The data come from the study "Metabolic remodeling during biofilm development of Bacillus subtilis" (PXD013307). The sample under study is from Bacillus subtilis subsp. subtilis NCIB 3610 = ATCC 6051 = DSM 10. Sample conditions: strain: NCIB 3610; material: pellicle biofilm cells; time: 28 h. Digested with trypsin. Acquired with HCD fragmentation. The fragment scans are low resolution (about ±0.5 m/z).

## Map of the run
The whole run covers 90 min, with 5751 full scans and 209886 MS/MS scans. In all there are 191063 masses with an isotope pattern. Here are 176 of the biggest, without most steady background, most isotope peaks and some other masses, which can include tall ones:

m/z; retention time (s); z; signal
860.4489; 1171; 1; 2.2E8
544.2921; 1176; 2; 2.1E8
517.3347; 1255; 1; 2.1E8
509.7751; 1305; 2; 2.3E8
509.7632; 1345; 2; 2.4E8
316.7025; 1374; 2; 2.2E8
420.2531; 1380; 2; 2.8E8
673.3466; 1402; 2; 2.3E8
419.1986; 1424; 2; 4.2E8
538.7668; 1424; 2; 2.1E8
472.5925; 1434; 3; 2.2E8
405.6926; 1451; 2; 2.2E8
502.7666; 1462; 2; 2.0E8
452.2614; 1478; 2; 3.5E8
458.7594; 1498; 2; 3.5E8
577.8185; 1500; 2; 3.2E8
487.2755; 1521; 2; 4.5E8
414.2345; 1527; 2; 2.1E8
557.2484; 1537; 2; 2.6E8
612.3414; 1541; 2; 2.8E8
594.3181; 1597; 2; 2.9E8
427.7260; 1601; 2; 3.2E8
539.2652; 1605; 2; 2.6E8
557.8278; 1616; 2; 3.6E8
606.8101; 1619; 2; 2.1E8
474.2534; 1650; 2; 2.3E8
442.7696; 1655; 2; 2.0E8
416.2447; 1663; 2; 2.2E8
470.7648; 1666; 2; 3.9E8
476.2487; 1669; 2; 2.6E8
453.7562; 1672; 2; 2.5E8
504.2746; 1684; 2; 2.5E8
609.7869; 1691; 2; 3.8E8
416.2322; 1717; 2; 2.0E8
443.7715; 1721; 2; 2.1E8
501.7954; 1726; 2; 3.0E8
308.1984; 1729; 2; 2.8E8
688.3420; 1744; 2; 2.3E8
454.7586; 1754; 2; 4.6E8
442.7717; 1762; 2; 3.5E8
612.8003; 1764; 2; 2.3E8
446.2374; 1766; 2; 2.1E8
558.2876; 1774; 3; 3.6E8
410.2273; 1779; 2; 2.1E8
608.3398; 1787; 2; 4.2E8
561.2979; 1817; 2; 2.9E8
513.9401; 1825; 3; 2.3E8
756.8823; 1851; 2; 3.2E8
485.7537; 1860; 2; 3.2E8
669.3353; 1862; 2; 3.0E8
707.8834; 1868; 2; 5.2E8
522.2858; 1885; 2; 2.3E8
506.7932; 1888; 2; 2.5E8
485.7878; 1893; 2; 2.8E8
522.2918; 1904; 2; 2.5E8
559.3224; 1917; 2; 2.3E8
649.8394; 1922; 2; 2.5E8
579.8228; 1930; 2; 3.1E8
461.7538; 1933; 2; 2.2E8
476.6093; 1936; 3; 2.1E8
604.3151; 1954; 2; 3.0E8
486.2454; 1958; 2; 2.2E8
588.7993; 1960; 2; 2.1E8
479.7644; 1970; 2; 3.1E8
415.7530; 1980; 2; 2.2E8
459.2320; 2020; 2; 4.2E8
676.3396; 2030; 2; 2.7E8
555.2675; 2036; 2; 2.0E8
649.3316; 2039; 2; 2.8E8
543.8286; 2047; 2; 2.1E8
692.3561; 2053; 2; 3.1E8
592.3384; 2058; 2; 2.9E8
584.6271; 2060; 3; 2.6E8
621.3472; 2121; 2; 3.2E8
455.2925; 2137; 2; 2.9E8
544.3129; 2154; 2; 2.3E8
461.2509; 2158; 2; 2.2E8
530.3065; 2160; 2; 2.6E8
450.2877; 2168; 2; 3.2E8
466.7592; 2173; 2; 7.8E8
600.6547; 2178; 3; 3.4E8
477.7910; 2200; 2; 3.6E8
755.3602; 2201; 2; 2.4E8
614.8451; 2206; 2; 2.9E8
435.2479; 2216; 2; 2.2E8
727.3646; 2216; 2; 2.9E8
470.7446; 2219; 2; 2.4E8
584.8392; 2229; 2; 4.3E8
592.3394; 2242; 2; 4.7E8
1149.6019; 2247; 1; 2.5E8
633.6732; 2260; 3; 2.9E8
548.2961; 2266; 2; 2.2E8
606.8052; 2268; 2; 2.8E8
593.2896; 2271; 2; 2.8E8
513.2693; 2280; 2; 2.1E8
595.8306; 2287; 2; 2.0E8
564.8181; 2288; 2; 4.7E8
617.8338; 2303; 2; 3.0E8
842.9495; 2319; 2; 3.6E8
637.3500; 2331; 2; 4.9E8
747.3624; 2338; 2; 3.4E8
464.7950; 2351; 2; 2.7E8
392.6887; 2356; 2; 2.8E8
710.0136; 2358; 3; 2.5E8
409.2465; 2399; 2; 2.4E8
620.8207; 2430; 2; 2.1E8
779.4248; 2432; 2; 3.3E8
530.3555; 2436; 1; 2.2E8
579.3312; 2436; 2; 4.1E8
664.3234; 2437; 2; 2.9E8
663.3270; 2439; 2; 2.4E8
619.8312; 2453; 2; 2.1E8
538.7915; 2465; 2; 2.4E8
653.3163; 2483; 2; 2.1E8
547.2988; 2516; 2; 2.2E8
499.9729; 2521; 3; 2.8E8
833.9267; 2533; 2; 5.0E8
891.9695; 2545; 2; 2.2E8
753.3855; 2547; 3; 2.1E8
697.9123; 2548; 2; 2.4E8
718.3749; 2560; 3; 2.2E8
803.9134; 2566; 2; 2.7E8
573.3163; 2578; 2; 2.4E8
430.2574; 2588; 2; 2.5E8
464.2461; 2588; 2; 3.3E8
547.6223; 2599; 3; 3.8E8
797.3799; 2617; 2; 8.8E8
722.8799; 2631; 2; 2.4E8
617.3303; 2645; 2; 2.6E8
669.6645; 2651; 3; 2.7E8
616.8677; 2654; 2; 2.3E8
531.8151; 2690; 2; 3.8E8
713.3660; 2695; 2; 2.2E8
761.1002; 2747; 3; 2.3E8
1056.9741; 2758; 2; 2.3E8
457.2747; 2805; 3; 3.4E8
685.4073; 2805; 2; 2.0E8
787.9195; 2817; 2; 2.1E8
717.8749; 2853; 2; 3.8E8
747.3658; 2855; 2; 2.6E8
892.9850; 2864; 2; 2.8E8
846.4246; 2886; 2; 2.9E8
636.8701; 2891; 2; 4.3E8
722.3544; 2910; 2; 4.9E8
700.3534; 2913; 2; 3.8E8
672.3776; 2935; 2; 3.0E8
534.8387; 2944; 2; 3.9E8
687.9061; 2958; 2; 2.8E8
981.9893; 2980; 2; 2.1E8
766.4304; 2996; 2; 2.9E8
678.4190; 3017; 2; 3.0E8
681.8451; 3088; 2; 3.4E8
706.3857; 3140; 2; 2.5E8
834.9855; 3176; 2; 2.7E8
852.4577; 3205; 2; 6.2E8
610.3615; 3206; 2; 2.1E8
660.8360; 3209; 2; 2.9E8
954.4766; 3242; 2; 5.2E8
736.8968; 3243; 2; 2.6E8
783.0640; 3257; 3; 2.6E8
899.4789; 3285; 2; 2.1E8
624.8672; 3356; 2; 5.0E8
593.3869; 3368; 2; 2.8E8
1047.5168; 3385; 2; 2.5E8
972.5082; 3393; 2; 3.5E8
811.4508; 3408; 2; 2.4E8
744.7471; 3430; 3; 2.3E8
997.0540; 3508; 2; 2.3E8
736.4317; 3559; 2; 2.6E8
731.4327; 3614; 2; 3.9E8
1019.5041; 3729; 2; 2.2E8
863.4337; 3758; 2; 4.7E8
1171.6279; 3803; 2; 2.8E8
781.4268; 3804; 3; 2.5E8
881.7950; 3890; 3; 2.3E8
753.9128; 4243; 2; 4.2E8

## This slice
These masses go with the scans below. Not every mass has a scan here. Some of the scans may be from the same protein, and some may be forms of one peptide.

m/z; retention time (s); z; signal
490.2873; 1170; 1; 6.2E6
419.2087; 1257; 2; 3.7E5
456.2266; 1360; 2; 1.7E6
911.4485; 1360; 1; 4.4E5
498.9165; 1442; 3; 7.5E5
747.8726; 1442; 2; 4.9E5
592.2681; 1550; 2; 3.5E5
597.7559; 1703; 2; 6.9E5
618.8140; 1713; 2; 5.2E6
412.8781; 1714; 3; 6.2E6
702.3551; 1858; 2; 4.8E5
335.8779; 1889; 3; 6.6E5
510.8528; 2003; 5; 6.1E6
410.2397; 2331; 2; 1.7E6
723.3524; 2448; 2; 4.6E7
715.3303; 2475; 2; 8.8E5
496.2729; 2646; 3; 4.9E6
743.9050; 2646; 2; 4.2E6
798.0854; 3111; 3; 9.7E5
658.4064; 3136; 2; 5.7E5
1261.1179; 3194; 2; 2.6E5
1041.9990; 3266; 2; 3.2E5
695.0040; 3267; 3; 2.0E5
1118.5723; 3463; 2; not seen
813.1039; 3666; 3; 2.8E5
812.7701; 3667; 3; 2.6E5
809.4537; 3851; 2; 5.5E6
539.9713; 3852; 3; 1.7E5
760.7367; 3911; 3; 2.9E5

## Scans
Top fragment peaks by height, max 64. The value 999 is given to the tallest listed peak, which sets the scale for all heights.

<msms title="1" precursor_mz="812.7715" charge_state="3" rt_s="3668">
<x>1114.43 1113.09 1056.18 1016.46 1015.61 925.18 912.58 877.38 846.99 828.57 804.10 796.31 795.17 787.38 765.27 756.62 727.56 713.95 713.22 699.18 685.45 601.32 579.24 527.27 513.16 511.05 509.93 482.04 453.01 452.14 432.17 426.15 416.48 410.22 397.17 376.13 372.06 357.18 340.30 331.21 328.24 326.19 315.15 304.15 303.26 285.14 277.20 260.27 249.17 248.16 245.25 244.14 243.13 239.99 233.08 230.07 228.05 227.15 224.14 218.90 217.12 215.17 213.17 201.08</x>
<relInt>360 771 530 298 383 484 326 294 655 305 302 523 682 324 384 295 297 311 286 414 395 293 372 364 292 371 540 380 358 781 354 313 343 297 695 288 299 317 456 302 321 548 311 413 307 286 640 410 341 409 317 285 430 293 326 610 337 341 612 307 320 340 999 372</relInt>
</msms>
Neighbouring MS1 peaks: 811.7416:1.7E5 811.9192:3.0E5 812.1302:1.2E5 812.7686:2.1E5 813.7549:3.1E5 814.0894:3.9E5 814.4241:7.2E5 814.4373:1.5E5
Match: VLLFDGVC[Carbamidomethyl]NLC[Carbamidomethyl]NGAVQFIIKR (likely)
Protein: Uncharacterized protein YuxK (yuxK, P40761), if the peptide is right
Interpreted peaks: 213.17 = b2 | 285.14 = y2-H2O | 303.26 = y2 | 326.19 = b3 | 416.48 = y3 | 846.99 = y14++ | 925.18 = y16++ | 1056.18 = y18++

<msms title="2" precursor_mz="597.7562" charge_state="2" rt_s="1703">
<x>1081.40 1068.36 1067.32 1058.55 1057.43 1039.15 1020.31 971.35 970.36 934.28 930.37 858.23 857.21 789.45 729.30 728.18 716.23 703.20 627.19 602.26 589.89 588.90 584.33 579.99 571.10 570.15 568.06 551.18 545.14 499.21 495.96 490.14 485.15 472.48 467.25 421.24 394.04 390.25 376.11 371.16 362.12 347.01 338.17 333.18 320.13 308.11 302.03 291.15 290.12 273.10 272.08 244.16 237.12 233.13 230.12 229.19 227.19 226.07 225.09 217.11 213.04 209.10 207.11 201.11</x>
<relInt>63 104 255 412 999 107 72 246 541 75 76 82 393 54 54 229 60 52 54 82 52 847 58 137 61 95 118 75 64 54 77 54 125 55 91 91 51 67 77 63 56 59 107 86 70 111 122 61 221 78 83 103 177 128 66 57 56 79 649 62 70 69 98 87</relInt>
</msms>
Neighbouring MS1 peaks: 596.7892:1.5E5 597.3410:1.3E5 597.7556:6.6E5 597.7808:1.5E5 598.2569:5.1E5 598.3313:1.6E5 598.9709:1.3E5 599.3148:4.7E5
Match: HSIEC[Carbamidomethyl]FMDR (near certain)
Protein: Plipastatin synthase subunit A (ppsA, P39845)
Interpreted peaks: 207.11 = b2-H2O | 225.09 = b2 | 272.08 = y2-H2O | 290.12 = y2 | 320.13 = b3-H2O | 338.17 = b3 | 421.24 = y3 | 467.25 = b4 | 551.18 = y4-NH3 | 588.90 = precursor-H2O++ | 627.19 = b5 | 728.18 = y5 | 729.30 = y5 isotope | 857.21 = y6 | 858.23 = y6 isotope | 970.36 = y7 | 971.35 = y7 isotope | 1020.31 = b8 | 1057.43 = y8 | 1058.55 = y8 isotope

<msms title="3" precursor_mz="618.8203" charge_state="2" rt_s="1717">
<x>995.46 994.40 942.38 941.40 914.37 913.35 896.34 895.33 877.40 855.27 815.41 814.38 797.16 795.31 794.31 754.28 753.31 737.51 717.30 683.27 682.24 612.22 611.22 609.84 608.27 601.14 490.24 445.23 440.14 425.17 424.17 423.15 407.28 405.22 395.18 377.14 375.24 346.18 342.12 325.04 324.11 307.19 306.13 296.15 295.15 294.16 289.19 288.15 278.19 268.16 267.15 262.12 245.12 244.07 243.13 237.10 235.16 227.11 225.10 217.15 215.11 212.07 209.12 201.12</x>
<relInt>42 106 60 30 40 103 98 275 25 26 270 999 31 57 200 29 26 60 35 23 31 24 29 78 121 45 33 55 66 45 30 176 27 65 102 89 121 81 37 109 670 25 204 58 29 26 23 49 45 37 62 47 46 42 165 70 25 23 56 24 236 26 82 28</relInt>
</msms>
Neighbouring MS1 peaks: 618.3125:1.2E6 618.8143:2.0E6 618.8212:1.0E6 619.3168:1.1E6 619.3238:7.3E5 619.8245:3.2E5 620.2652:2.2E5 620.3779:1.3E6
Match: EGHVPNIDISR (near certain)
Protein: Plipastatin synthase subunit A (ppsA, P39845)
Interpreted peaks: 245.12 = y2-NH3 | 262.12 = y2 | 296.15 = a3 | 306.13 = b3-H2O | 324.11 = b3 | 375.24 = y3 | 395.18 = a4 | 405.22 = b4-H2O | 423.15 = b4 | 424.17 = b4 isotope | 490.24 = y4 | 717.30 = y6 | 814.38 = y7 | 815.41 = y7 isotope | 913.35 = y8 | 914.37 = y8 isotope

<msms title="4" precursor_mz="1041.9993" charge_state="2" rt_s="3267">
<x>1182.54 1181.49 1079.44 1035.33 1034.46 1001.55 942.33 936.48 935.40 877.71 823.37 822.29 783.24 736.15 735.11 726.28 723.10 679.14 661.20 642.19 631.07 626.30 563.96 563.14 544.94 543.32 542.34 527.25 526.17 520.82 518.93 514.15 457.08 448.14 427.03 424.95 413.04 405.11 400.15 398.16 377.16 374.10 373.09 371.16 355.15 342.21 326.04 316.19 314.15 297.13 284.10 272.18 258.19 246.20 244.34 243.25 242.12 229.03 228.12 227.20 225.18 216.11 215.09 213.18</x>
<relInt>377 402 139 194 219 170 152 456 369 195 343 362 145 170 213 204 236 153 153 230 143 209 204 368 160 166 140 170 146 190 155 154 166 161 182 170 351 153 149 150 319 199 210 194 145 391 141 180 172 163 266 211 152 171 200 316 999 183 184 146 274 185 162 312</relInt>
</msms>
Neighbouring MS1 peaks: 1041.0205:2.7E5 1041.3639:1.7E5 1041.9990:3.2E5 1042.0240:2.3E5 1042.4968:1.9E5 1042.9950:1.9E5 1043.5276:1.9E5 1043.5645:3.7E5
Match: LQMNSDAAAFVLSGDWTEK (near certain)
Protein: Plipastatin synthase subunit A (ppsA, P39845)
Interpreted peaks: 242.12 = b2 | 355.15 = b3-H2O | 373.09 = b3 | 377.16 = y3 | 563.14 = y4 | 661.20 = a6 or y5-NH3 | 822.29 = y7 | 935.40 = y8 | 1034.46 = y9 | 1181.49 = y10 | 1182.54 = y10 isotope

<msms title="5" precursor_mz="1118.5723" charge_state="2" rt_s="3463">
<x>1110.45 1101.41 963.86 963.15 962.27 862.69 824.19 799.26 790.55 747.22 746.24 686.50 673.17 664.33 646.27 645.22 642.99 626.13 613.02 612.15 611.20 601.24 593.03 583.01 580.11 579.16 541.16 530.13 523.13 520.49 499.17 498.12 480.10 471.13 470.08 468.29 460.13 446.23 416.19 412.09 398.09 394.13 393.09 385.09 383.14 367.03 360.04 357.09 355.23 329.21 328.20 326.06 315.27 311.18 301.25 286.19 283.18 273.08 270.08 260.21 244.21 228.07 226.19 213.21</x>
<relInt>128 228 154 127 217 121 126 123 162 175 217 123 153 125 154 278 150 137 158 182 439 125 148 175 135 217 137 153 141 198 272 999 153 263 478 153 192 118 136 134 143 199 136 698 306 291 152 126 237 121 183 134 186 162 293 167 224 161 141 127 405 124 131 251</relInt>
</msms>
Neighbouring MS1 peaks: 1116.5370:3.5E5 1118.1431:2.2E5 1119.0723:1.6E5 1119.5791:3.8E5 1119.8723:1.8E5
Match: DPDGLISFTSLQSETGQSLLK (near certain)
Protein: Uncharacterized protein YuxK (yuxK, P40761)
Interpreted peaks: 260.21 = y2 | 328.20 = b3 | 355.23 = y3-H2O | 357.09 = a4 | 367.03 = b4-H2O | 385.09 = b4 | 460.13 = y4 | 470.08 = a5 | 480.10 = b5-H2O | 498.12 = b5 | 499.17 = b5 isotope | 611.20 = b6 | 612.15 = b6 isotope | 645.22 = y6 | 646.27 = y6 isotope | 746.24 = y7 | 962.27 = y9 | 963.15 = y9 isotope

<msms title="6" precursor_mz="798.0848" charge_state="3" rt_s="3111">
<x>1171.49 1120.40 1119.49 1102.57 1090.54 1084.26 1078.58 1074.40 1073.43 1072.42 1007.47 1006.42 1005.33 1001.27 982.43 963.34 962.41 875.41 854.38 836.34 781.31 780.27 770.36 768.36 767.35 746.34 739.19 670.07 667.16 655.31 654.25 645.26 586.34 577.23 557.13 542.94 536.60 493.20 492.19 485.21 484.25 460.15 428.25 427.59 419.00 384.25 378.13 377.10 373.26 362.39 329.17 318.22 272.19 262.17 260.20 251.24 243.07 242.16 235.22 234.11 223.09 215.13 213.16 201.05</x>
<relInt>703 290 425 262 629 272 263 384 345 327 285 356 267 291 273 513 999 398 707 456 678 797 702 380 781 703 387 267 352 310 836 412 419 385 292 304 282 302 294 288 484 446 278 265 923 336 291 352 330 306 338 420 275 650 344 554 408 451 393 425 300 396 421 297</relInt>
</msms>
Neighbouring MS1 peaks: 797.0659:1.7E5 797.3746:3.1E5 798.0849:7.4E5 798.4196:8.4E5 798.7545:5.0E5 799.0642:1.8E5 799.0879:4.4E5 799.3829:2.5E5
Compared with scan 5, the neutral mass is about 156.10 Da heavier. Shared peaks include scan 5's y2, y4, y6, y7 and y9. Shifted by that mass: that scan's b3 to 484.25 (b4 here), b5 to 654.25 (b6 here), b6 to 767.35 (b7 here).
Match: RDPDGLISFTSLQSETGQSLLK (near certain)
Protein: Uncharacterized protein YuxK (yuxK, P40761)
Interpreted peaks: 242.16 = y2-H2O | 260.20 = y2 | 272.19 = b2 | 373.26 = y3 | 384.25 = b7++ | 427.59 = b8++ | 460.15 = y4 | 484.25 = b4 | 492.19 = b9-H2O++ | 645.26 = y6 | 654.25 = b6 | 655.31 = b6 isotope | 746.34 = y7 | 767.35 = b7 | 768.36 = b7 isotope | 770.36 = y14++ | 836.34 = b8-H2O | 854.38 = b8 | 875.41 = y8 | 962.41 = y9 | 963.34 = y9 isotope | 1090.54 = y10 | 1102.57 = b10

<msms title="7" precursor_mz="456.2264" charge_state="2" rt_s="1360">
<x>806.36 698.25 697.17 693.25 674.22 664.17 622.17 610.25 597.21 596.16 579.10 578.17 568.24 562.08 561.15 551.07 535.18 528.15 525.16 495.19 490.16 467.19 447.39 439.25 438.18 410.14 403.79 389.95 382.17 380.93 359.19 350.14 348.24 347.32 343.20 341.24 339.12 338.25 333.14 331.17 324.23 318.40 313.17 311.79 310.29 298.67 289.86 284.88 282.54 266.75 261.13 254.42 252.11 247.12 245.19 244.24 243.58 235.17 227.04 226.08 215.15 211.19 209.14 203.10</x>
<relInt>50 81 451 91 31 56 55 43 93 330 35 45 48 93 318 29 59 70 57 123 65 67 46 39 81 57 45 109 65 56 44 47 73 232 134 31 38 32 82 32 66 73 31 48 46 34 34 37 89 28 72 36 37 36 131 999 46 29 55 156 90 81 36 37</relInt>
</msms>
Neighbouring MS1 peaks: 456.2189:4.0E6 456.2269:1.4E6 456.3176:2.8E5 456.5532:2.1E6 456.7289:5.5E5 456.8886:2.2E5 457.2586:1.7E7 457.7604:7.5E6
Match: TLSDFSNK (near certain)
Protein: Plipastatin synthase subunit A (ppsA, P39845)
Interpreted peaks: 215.15 = b2 | 261.13 = y2 | 331.17 = y3-NH3 | 495.19 = y4 | 610.25 = y5 | 697.17 = y6 | 698.25 = y6 isotope

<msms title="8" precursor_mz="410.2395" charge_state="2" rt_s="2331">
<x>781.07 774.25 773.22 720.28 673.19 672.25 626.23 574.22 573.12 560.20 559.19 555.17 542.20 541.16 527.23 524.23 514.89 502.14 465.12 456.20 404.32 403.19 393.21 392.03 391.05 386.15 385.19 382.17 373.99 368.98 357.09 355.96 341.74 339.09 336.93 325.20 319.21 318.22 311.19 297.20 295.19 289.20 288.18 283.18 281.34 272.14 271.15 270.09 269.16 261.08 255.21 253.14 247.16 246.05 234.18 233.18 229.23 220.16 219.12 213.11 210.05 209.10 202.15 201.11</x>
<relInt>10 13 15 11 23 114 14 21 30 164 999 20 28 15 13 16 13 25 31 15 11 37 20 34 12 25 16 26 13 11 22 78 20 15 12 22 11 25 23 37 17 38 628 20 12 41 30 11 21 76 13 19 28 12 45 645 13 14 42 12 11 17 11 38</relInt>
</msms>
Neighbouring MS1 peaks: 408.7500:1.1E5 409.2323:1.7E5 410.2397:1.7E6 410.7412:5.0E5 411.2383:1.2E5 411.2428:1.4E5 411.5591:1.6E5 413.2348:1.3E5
Match: FIGVDLR (very likely)
Protein: AB hydrolase superfamily protein YisY (yisY, O06734)
Interpreted peaks: 233.18 = a2 | 261.08 = b2 | 288.18 = y2 | 318.22 = b3 | 386.15 = y3-NH3 | 403.19 = y3 | 404.32 = y3 isotope | 502.14 = y4 | 542.20 = y5-NH3 | 559.19 = y5 | 560.20 = y5 isotope | 672.25 = y6 | 673.19 = y6 isotope

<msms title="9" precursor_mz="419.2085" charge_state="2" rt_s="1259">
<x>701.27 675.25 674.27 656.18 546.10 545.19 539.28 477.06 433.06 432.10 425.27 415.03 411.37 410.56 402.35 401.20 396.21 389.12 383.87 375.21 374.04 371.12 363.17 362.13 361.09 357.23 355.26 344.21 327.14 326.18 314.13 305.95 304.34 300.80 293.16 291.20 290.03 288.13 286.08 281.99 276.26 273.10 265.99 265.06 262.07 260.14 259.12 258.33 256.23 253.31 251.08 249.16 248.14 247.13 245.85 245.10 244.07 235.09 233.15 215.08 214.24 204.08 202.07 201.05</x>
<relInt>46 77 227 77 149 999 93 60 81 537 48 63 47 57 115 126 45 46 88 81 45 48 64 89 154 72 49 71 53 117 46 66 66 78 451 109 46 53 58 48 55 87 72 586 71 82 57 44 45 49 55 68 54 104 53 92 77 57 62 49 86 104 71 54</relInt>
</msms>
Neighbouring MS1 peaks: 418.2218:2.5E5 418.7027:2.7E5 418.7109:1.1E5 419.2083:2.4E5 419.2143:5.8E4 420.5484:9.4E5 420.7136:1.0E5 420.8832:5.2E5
Match: YEIAGER (near certain)
Protein: Plipastatin synthase subunit A (ppsA, P39845)
Interpreted peaks: 265.06 = a2 | 273.10 = y5++ | 286.08 = y2-H2O | 293.16 = b2 | 361.09 = y3 | 432.10 = y4 | 433.06 = y4 isotope | 477.06 = b4 | 545.19 = y5 | 546.10 = y5 isotope | 674.27 = y6 | 675.25 = y6 isotope

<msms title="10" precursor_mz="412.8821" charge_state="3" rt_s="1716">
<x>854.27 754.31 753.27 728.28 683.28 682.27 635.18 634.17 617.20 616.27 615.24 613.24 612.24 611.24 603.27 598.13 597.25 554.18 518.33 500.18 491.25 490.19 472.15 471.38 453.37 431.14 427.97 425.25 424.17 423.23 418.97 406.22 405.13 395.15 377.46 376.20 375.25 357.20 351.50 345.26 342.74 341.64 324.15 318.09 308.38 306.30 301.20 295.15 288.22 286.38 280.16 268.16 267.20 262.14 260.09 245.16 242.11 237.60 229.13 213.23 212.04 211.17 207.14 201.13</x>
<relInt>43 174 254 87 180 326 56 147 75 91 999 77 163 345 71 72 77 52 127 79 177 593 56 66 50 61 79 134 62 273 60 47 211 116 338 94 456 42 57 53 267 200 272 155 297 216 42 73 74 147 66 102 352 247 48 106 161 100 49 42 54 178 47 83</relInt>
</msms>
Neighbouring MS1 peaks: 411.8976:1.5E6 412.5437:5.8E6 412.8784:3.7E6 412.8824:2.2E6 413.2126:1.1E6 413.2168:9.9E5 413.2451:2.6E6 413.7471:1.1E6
Same neutral mass as scan 3, at another charge and at about the same time. Shared peaks include that scan's b3, b4, y2, y3 and y4.
Match: EGHVPNIDISR (near certain)
Protein: Plipastatin synthase subunit A (ppsA, P39845)
Interpreted peaks: 245.16 = y2-NH3 | 262.14 = y2 | 324.15 = b3 | 357.20 = y3-H2O | 375.25 = y3 | 376.20 = y3 isotope | 405.13 = b4-H2O | 406.22 = b4-H2O isotope | 423.23 = b4 | 424.17 = b4 isotope | 490.19 = y4 | 491.25 = y4 isotope | 603.27 = y5 | 634.17 = b6 | 635.18 = b6 isotope

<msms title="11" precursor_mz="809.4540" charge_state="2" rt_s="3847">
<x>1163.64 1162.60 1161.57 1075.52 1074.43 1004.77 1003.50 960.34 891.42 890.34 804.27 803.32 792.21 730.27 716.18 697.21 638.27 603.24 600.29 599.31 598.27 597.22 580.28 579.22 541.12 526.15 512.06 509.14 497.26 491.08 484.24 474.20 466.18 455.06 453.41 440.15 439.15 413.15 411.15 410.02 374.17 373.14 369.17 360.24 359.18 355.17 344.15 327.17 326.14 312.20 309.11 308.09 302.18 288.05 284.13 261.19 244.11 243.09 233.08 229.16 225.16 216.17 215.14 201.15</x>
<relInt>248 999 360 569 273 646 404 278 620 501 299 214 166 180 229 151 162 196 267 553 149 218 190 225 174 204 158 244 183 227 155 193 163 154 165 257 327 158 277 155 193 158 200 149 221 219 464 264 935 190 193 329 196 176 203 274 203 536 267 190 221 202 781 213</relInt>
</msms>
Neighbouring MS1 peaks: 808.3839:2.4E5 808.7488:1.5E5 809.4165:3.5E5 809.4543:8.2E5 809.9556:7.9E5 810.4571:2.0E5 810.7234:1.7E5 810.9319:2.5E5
Match: ELTLSALSSIEDLVK (near certain)
Protein: Plipastatin synthase subunit A (ppsA, P39845)
Interpreted peaks: 215.14 = a2 | 225.16 = b2-H2O | 243.09 = b2 | 326.14 = b3-H2O | 344.15 = b3 | 359.18 = y3 | 439.15 = b4-H2O | 474.20 = y4 | 526.15 = b5-H2O | 597.22 = b6-H2O | 603.24 = y5 | 803.32 = y7 | 890.34 = y8 | 1003.50 = y9 | 1074.43 = y10 | 1161.57 = y11

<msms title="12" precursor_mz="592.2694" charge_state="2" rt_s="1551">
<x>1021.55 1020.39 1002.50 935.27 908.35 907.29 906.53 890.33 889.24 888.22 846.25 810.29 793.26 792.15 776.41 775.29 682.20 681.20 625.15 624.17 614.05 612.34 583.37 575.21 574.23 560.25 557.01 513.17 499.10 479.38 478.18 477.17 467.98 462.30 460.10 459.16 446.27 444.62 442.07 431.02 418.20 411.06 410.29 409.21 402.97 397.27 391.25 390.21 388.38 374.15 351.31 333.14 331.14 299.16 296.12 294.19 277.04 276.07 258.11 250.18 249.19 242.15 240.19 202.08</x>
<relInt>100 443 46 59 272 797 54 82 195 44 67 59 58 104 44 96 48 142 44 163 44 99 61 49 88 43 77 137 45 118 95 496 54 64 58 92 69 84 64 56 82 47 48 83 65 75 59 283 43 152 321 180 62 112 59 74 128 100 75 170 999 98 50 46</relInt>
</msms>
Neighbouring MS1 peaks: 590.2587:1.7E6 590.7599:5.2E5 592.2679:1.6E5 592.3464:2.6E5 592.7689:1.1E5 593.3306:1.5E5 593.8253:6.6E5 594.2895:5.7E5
Match: unknown

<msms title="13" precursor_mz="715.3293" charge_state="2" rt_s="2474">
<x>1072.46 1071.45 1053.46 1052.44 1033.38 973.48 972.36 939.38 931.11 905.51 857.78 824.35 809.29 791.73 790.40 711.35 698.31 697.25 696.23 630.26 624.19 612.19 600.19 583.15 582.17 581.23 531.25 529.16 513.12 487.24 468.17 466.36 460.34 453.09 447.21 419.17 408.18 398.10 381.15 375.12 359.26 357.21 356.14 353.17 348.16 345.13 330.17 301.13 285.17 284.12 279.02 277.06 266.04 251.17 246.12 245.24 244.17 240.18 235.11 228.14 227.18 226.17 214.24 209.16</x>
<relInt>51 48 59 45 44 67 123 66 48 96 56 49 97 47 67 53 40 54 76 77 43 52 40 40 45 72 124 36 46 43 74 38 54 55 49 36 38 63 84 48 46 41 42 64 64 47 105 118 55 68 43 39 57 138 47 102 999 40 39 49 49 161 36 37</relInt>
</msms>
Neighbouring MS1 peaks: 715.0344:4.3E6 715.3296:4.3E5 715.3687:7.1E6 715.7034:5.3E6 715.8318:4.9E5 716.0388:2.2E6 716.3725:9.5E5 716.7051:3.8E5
Match: MFEYQMNELPK (very likely)
Protein: AB hydrolase superfamily protein YisY (yisY, O06734)
Interpreted peaks: 226.17 = y2-H2O | 244.17 = y2 | 251.17 = a2 | 279.02 = b2 | 301.13 = y5++ | 408.18 = b3 | 600.19 = y5

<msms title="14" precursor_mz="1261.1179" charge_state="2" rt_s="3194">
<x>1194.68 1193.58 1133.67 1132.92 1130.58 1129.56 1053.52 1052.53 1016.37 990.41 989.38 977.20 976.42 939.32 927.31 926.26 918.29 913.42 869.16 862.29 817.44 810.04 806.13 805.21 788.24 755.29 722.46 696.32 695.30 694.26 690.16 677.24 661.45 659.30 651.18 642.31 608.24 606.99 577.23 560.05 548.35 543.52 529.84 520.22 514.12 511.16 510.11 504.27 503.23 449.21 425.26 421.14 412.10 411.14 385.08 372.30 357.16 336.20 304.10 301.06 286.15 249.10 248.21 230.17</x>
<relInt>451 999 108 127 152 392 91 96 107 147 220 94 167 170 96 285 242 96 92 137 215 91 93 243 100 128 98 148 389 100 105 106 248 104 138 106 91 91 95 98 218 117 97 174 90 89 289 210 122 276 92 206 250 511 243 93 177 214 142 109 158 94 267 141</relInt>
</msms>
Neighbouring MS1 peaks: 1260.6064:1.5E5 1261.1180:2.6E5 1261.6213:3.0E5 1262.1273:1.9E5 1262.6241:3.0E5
Match: SGLPTDRFDSFVFIEDGQVYTK (near certain)
Protein: Uncharacterized protein YuxK (yuxK, P40761)
Interpreted peaks: 230.17 = a3 or y2-H2O | 248.21 = y2 | 411.14 = y3 | 510.11 = y4 | 511.16 = y4 isotope | 677.24 = y6-H2O | 695.30 = y6 | 696.32 = y6 isotope | 939.32 = y8 | 989.38 = b9 | 990.41 = b9 isotope | 1052.53 = y9

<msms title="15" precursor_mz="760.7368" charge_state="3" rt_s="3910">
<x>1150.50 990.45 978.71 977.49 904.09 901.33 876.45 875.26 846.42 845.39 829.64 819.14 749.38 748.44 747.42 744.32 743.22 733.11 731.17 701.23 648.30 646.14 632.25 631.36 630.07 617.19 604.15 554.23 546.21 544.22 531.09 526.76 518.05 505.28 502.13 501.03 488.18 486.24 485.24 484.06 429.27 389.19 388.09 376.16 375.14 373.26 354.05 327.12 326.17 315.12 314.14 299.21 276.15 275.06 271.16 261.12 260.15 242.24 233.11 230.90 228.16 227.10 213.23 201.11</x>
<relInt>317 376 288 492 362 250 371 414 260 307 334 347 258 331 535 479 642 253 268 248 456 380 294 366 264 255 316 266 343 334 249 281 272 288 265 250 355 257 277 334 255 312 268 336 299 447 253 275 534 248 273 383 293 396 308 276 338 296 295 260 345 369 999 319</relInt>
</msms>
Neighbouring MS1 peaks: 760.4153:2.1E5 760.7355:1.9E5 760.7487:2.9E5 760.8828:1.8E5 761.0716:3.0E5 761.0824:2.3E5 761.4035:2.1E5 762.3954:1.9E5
Match: VLLFDGVC[Carbamidomethyl]NLC[Carbamidomethyl]NGAVQFIIK (near certain)
Protein: Uncharacterized protein YuxK (yuxK, P40761)
Interpreted peaks: 213.23 = b2 | 260.15 = y2 | 326.17 = b3 | 373.26 = y3 | 646.14 = b11++ | 648.30 = y5 | 747.42 = y6 | 748.44 = y6 isotope

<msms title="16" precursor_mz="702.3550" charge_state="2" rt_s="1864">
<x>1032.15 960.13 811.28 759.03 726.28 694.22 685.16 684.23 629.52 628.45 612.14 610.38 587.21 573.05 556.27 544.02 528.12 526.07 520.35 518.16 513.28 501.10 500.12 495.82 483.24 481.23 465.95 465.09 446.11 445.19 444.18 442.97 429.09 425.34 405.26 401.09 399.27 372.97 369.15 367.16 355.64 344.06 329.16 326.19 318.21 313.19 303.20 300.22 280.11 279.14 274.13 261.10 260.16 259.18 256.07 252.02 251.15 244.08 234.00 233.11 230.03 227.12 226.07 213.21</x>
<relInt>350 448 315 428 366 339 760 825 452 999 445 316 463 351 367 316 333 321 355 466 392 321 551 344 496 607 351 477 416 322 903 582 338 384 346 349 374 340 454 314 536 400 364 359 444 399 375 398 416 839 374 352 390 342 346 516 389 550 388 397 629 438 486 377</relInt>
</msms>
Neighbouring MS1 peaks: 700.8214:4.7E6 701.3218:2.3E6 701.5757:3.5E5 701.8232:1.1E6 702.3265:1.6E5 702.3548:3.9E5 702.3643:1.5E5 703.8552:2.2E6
Match: KNEC[Carbamidomethyl]MLPSPSIK (very likely)
Protein: Uncharacterized protein YuxK (yuxK, P40761)
Interpreted peaks: 260.16 = y2 | 344.06 = a3 | 444.18 = y4 | 445.19 = y4 isotope | 628.45 = y6 | 629.52 = y6 isotope

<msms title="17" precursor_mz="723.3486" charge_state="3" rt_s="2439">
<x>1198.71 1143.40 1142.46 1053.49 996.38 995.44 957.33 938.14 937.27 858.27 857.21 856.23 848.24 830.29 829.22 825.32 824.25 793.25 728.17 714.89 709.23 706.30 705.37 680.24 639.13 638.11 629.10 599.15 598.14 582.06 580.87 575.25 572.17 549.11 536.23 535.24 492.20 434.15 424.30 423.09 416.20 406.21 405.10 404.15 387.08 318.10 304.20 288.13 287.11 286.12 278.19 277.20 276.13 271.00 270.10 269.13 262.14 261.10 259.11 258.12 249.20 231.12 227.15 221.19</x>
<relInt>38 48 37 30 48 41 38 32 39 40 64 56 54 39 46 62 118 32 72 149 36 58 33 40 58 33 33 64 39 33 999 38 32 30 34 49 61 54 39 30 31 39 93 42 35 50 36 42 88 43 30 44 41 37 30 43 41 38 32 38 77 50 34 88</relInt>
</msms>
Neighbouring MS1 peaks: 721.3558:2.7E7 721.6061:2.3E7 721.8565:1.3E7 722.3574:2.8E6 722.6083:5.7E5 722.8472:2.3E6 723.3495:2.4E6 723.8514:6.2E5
Match: HKEPEVSFNYLGQFSEEK (very likely)
Protein: Plipastatin synthase subunit A (ppsA, P39845)
Interpreted peaks: 276.13 = y2 | 387.08 = y3-H2O | 405.10 = y3 | 639.13 = y5 | 824.25 = y7 | 825.32 = y7 isotope

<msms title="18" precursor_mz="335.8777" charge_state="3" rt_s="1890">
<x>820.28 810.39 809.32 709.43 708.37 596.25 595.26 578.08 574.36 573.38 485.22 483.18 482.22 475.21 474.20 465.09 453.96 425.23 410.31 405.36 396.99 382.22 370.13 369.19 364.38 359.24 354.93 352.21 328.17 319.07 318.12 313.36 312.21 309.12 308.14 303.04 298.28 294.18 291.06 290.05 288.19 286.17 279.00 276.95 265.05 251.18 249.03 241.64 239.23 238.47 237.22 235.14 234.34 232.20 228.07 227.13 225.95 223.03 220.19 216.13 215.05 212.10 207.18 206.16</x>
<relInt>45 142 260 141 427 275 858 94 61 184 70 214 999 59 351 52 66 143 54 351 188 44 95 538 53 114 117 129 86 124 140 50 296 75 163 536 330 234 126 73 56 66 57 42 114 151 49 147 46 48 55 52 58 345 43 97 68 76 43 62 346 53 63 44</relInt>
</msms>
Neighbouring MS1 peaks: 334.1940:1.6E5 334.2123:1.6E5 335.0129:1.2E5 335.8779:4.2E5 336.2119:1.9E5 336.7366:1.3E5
Match: VPTLILHGR (near certain)
Protein: AB hydrolase superfamily protein YisY (yisY, O06734)
Interpreted peaks: 206.16 = b4++ | 215.05 = y2-NH3 | 232.20 = y2 | 241.64 = y4++ | 298.28 = y5++ | 303.04 = y8+++ | 352.21 = y3-NH3 | 354.93 = y6++ | 369.19 = y3 | 370.13 = y3 isotope | 405.36 = y7++ | 453.96 = y8++ | 482.22 = y4 | 483.18 = y4 isotope | 595.26 = y5 | 596.25 = y5 isotope | 708.37 = y6 | 709.43 = y6 isotope | 809.32 = y7 | 810.39 = y7 isotope

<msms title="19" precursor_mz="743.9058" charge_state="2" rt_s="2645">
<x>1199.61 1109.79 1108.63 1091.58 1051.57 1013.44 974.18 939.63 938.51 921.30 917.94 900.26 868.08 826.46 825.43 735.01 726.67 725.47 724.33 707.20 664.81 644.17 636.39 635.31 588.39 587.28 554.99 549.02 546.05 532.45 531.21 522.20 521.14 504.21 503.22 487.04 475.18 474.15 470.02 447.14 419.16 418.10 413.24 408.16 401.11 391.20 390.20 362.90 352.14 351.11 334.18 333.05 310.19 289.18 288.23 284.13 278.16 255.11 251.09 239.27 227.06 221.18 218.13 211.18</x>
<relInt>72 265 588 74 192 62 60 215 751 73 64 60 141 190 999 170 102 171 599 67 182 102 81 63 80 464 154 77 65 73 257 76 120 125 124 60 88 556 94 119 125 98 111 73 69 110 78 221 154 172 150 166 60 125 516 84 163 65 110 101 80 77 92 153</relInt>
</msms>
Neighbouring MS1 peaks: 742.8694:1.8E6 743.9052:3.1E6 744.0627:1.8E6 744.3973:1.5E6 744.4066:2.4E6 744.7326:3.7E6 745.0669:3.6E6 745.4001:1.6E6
Match: GTGYGLLTHIGELR (near certain)
Protein: Plipastatin synthase subunit A (ppsA, P39845)
Interpreted peaks: 288.23 = y2 | 351.11 = a4 | 408.16 = a5 | 413.24 = y7++ | 418.10 = b5-H2O | 419.16 = b5-NH3 | 470.02 = y8++ | 474.15 = y4 | 475.18 = y4 isotope | 521.14 = a6 | 531.21 = b6-H2O | 554.99 = y10++ | 587.28 = y5 | 588.39 = y5 isotope | 636.39 = y11++ | 664.81 = y12++ | 724.33 = y6 | 725.47 = y6 isotope | 735.01 = precursor-H2O++ | 825.43 = y7 | 826.46 = y7 isotope | 938.51 = y8 | 939.63 = y8 isotope | 1013.44 = b10 | 1051.57 = y9 | 1091.58 = y10-NH3 | 1108.63 = y10 | 1109.79 = y10 isotope | 1199.61 = b12

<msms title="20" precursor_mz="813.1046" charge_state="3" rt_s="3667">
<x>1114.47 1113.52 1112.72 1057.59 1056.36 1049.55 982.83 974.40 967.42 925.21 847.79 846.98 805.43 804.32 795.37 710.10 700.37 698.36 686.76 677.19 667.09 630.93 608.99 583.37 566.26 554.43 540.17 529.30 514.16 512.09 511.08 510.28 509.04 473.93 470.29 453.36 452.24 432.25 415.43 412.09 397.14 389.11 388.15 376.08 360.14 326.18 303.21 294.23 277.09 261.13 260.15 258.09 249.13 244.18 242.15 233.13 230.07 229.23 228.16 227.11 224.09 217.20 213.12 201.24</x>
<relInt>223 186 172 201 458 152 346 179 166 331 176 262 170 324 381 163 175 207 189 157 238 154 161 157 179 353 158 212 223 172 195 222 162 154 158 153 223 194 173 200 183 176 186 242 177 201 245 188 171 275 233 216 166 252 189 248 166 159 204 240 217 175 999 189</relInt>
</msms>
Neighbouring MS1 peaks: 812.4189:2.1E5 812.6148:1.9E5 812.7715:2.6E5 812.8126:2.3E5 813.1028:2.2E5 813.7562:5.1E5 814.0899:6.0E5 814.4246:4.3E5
Match: VLLFDGVC[Carbamidomethyl]NLC[Carbamidomethyl]NGAVQFIIKR isolated at M+1 (near certain)
Protein: Uncharacterized protein YuxK (yuxK, P40761)
Interpreted peaks: 213.12 = b2 | 303.21 = y2 | 326.18 = b3 | 529.30 = y4 | 566.26 = b10++ | 710.10 = y12++ | 804.32 = y6 | 805.43 = y6 isotope | 846.98 = y14++ | 925.21 = y16++ | 974.40 = y8 | 982.83 = y17++ | 1056.36 = y18++ | 1112.72 = y19++

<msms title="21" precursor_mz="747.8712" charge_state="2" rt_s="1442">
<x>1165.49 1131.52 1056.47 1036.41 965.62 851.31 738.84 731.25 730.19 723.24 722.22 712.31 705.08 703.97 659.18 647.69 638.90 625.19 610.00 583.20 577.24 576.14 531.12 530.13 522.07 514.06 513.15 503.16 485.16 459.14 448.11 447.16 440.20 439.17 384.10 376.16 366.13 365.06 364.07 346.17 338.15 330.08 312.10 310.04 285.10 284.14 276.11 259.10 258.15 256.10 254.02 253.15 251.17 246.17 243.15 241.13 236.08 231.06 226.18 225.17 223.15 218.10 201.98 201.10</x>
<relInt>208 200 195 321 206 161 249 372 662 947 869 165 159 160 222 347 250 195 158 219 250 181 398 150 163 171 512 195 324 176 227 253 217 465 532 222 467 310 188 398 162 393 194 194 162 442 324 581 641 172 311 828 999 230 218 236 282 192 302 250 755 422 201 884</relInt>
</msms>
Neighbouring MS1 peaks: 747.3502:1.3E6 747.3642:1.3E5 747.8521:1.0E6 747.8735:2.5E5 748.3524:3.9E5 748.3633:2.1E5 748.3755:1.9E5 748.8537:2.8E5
Match: HLIETIEHC[Carbamidomethyl]SQK (very likely)
Protein: Plipastatin synthase subunit A (ppsA, P39845)
Interpreted peaks: 223.15 = a2 | 251.17 = b2 | 346.17 = b3-H2O | 364.07 = b3 | 522.07 = y4 | 576.14 = b5-H2O | 659.18 = y5 | 738.84 = precursor-H2O++ | 1131.52 = y9

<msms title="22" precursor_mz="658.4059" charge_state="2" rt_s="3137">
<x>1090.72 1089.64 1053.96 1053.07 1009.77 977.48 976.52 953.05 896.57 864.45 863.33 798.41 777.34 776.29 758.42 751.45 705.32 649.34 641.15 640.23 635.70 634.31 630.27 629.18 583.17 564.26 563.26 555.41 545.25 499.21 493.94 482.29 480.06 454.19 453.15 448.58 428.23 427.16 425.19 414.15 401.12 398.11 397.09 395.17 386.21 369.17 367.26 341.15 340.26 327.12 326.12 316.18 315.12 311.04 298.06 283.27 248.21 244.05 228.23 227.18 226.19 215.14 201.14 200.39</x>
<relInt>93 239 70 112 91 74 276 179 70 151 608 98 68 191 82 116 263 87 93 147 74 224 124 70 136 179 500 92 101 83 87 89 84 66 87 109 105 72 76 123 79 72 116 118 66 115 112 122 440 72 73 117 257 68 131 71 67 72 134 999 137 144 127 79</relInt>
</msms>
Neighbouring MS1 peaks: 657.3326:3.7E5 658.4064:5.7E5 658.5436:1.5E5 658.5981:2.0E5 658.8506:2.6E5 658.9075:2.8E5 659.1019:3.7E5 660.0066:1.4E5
Match: LILLSAAAPAFTK (near certain)
Protein: AB hydrolase superfamily protein YisY (yisY, O06734)
Interpreted peaks: 227.18 = b2 | 248.21 = y2 | 340.26 = b3 | 395.17 = y3 | 425.19 = a4 | 453.15 = b4 | 545.25 = y5-H2O or y11++ | 563.26 = y5 | 564.26 = y5 isotope | 634.31 = y6 | 649.34 = precursor-H2O++ | 705.32 = y7 | 758.42 = y8-H2O | 776.29 = y8 | 777.34 = y8 isotope | 863.33 = y9 | 864.45 = y9 isotope | 976.52 = y10 | 977.48 = y10 isotope | 1089.64 = y11 | 1090.72 = y11 isotope

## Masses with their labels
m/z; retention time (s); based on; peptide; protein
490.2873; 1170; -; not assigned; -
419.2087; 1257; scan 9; YEIAGER; ppsA
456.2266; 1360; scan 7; TLSDFSNK; ppsA
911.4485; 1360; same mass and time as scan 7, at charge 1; TLSDFSNK; ppsA
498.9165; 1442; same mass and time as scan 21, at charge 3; HLIETIEHC[Carbamidomethyl]SQK; ppsA
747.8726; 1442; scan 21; HLIETIEHC[Carbamidomethyl]SQK; ppsA
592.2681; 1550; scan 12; not assigned; -
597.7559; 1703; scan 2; HSIEC[Carbamidomethyl]FMDR; ppsA
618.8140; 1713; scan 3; EGHVPNIDISR; ppsA
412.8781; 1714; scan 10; EGHVPNIDISR; ppsA
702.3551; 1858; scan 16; KNEC[Carbamidomethyl]MLPSPSIK; yuxK
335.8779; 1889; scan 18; VPTLILHGR; yisY
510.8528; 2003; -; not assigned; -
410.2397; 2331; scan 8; FIGVDLR; yisY
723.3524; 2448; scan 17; HKEPEVSFNYLGQFSEEK; ppsA
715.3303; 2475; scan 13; MFEYQMNELPK; yisY
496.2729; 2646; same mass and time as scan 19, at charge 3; GTGYGLLTHIGELR; ppsA
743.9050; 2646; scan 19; GTGYGLLTHIGELR; ppsA
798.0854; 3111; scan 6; RDPDGLISFTSLQSETGQSLLK; yuxK
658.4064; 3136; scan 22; LILLSAAAPAFTK; yisY
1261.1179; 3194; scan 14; SGLPTDRFDSFVFIEDGQVYTK; yuxK
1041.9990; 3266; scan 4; LQMNSDAAAFVLSGDWTEK; ppsA
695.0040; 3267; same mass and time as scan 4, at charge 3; LQMNSDAAAFVLSGDWTEK; ppsA
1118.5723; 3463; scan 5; DPDGLISFTSLQSETGQSLLK; yuxK
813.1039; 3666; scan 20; VLLFDGVC[Carbamidomethyl]NLC[Carbamidomethyl]NGAVQFIIKR isolated at M+1; yuxK
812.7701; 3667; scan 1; VLLFDGVC[Carbamidomethyl]NLC[Carbamidomethyl]NGAVQFIIKR (uncertain); yuxK, if the peptide is right
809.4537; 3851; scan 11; ELTLSALSSIEDLVK; ppsA
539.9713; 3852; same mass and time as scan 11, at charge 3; ELTLSALSSIEDLVK; ppsA
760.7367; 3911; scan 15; VLLFDGVC[Carbamidomethyl]NLC[Carbamidomethyl]NGAVQFIIK; yuxK

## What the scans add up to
- Scans 2, 3, 4, 7, 9, 10, 11, 17, 19 and 21: 9 peptides of Plipastatin synthase subunit A (ppsA, P39845). These scans cover residues 2312-2330, 2374-2384, 2427-2458, 2472-2478, 2508-2516, 2520-2531 and 2537-2559 of its 2561 residues.
- Scans 5, 6, 14, 15, 16 and 20: 6 peptides of Uncharacterized protein YuxK (yuxK, P40761). These scans cover residues 10-51, 53-74 and 121-132 of its 137 residues. Scan 1 may belong here too.
- Scans 8, 13, 18 and 22: 4 peptides of AB hydrolase superfamily protein YisY (yisY, O06734). These scans cover residues 36-46, 51-57, 117-129 and 210-218 of its 268 residues.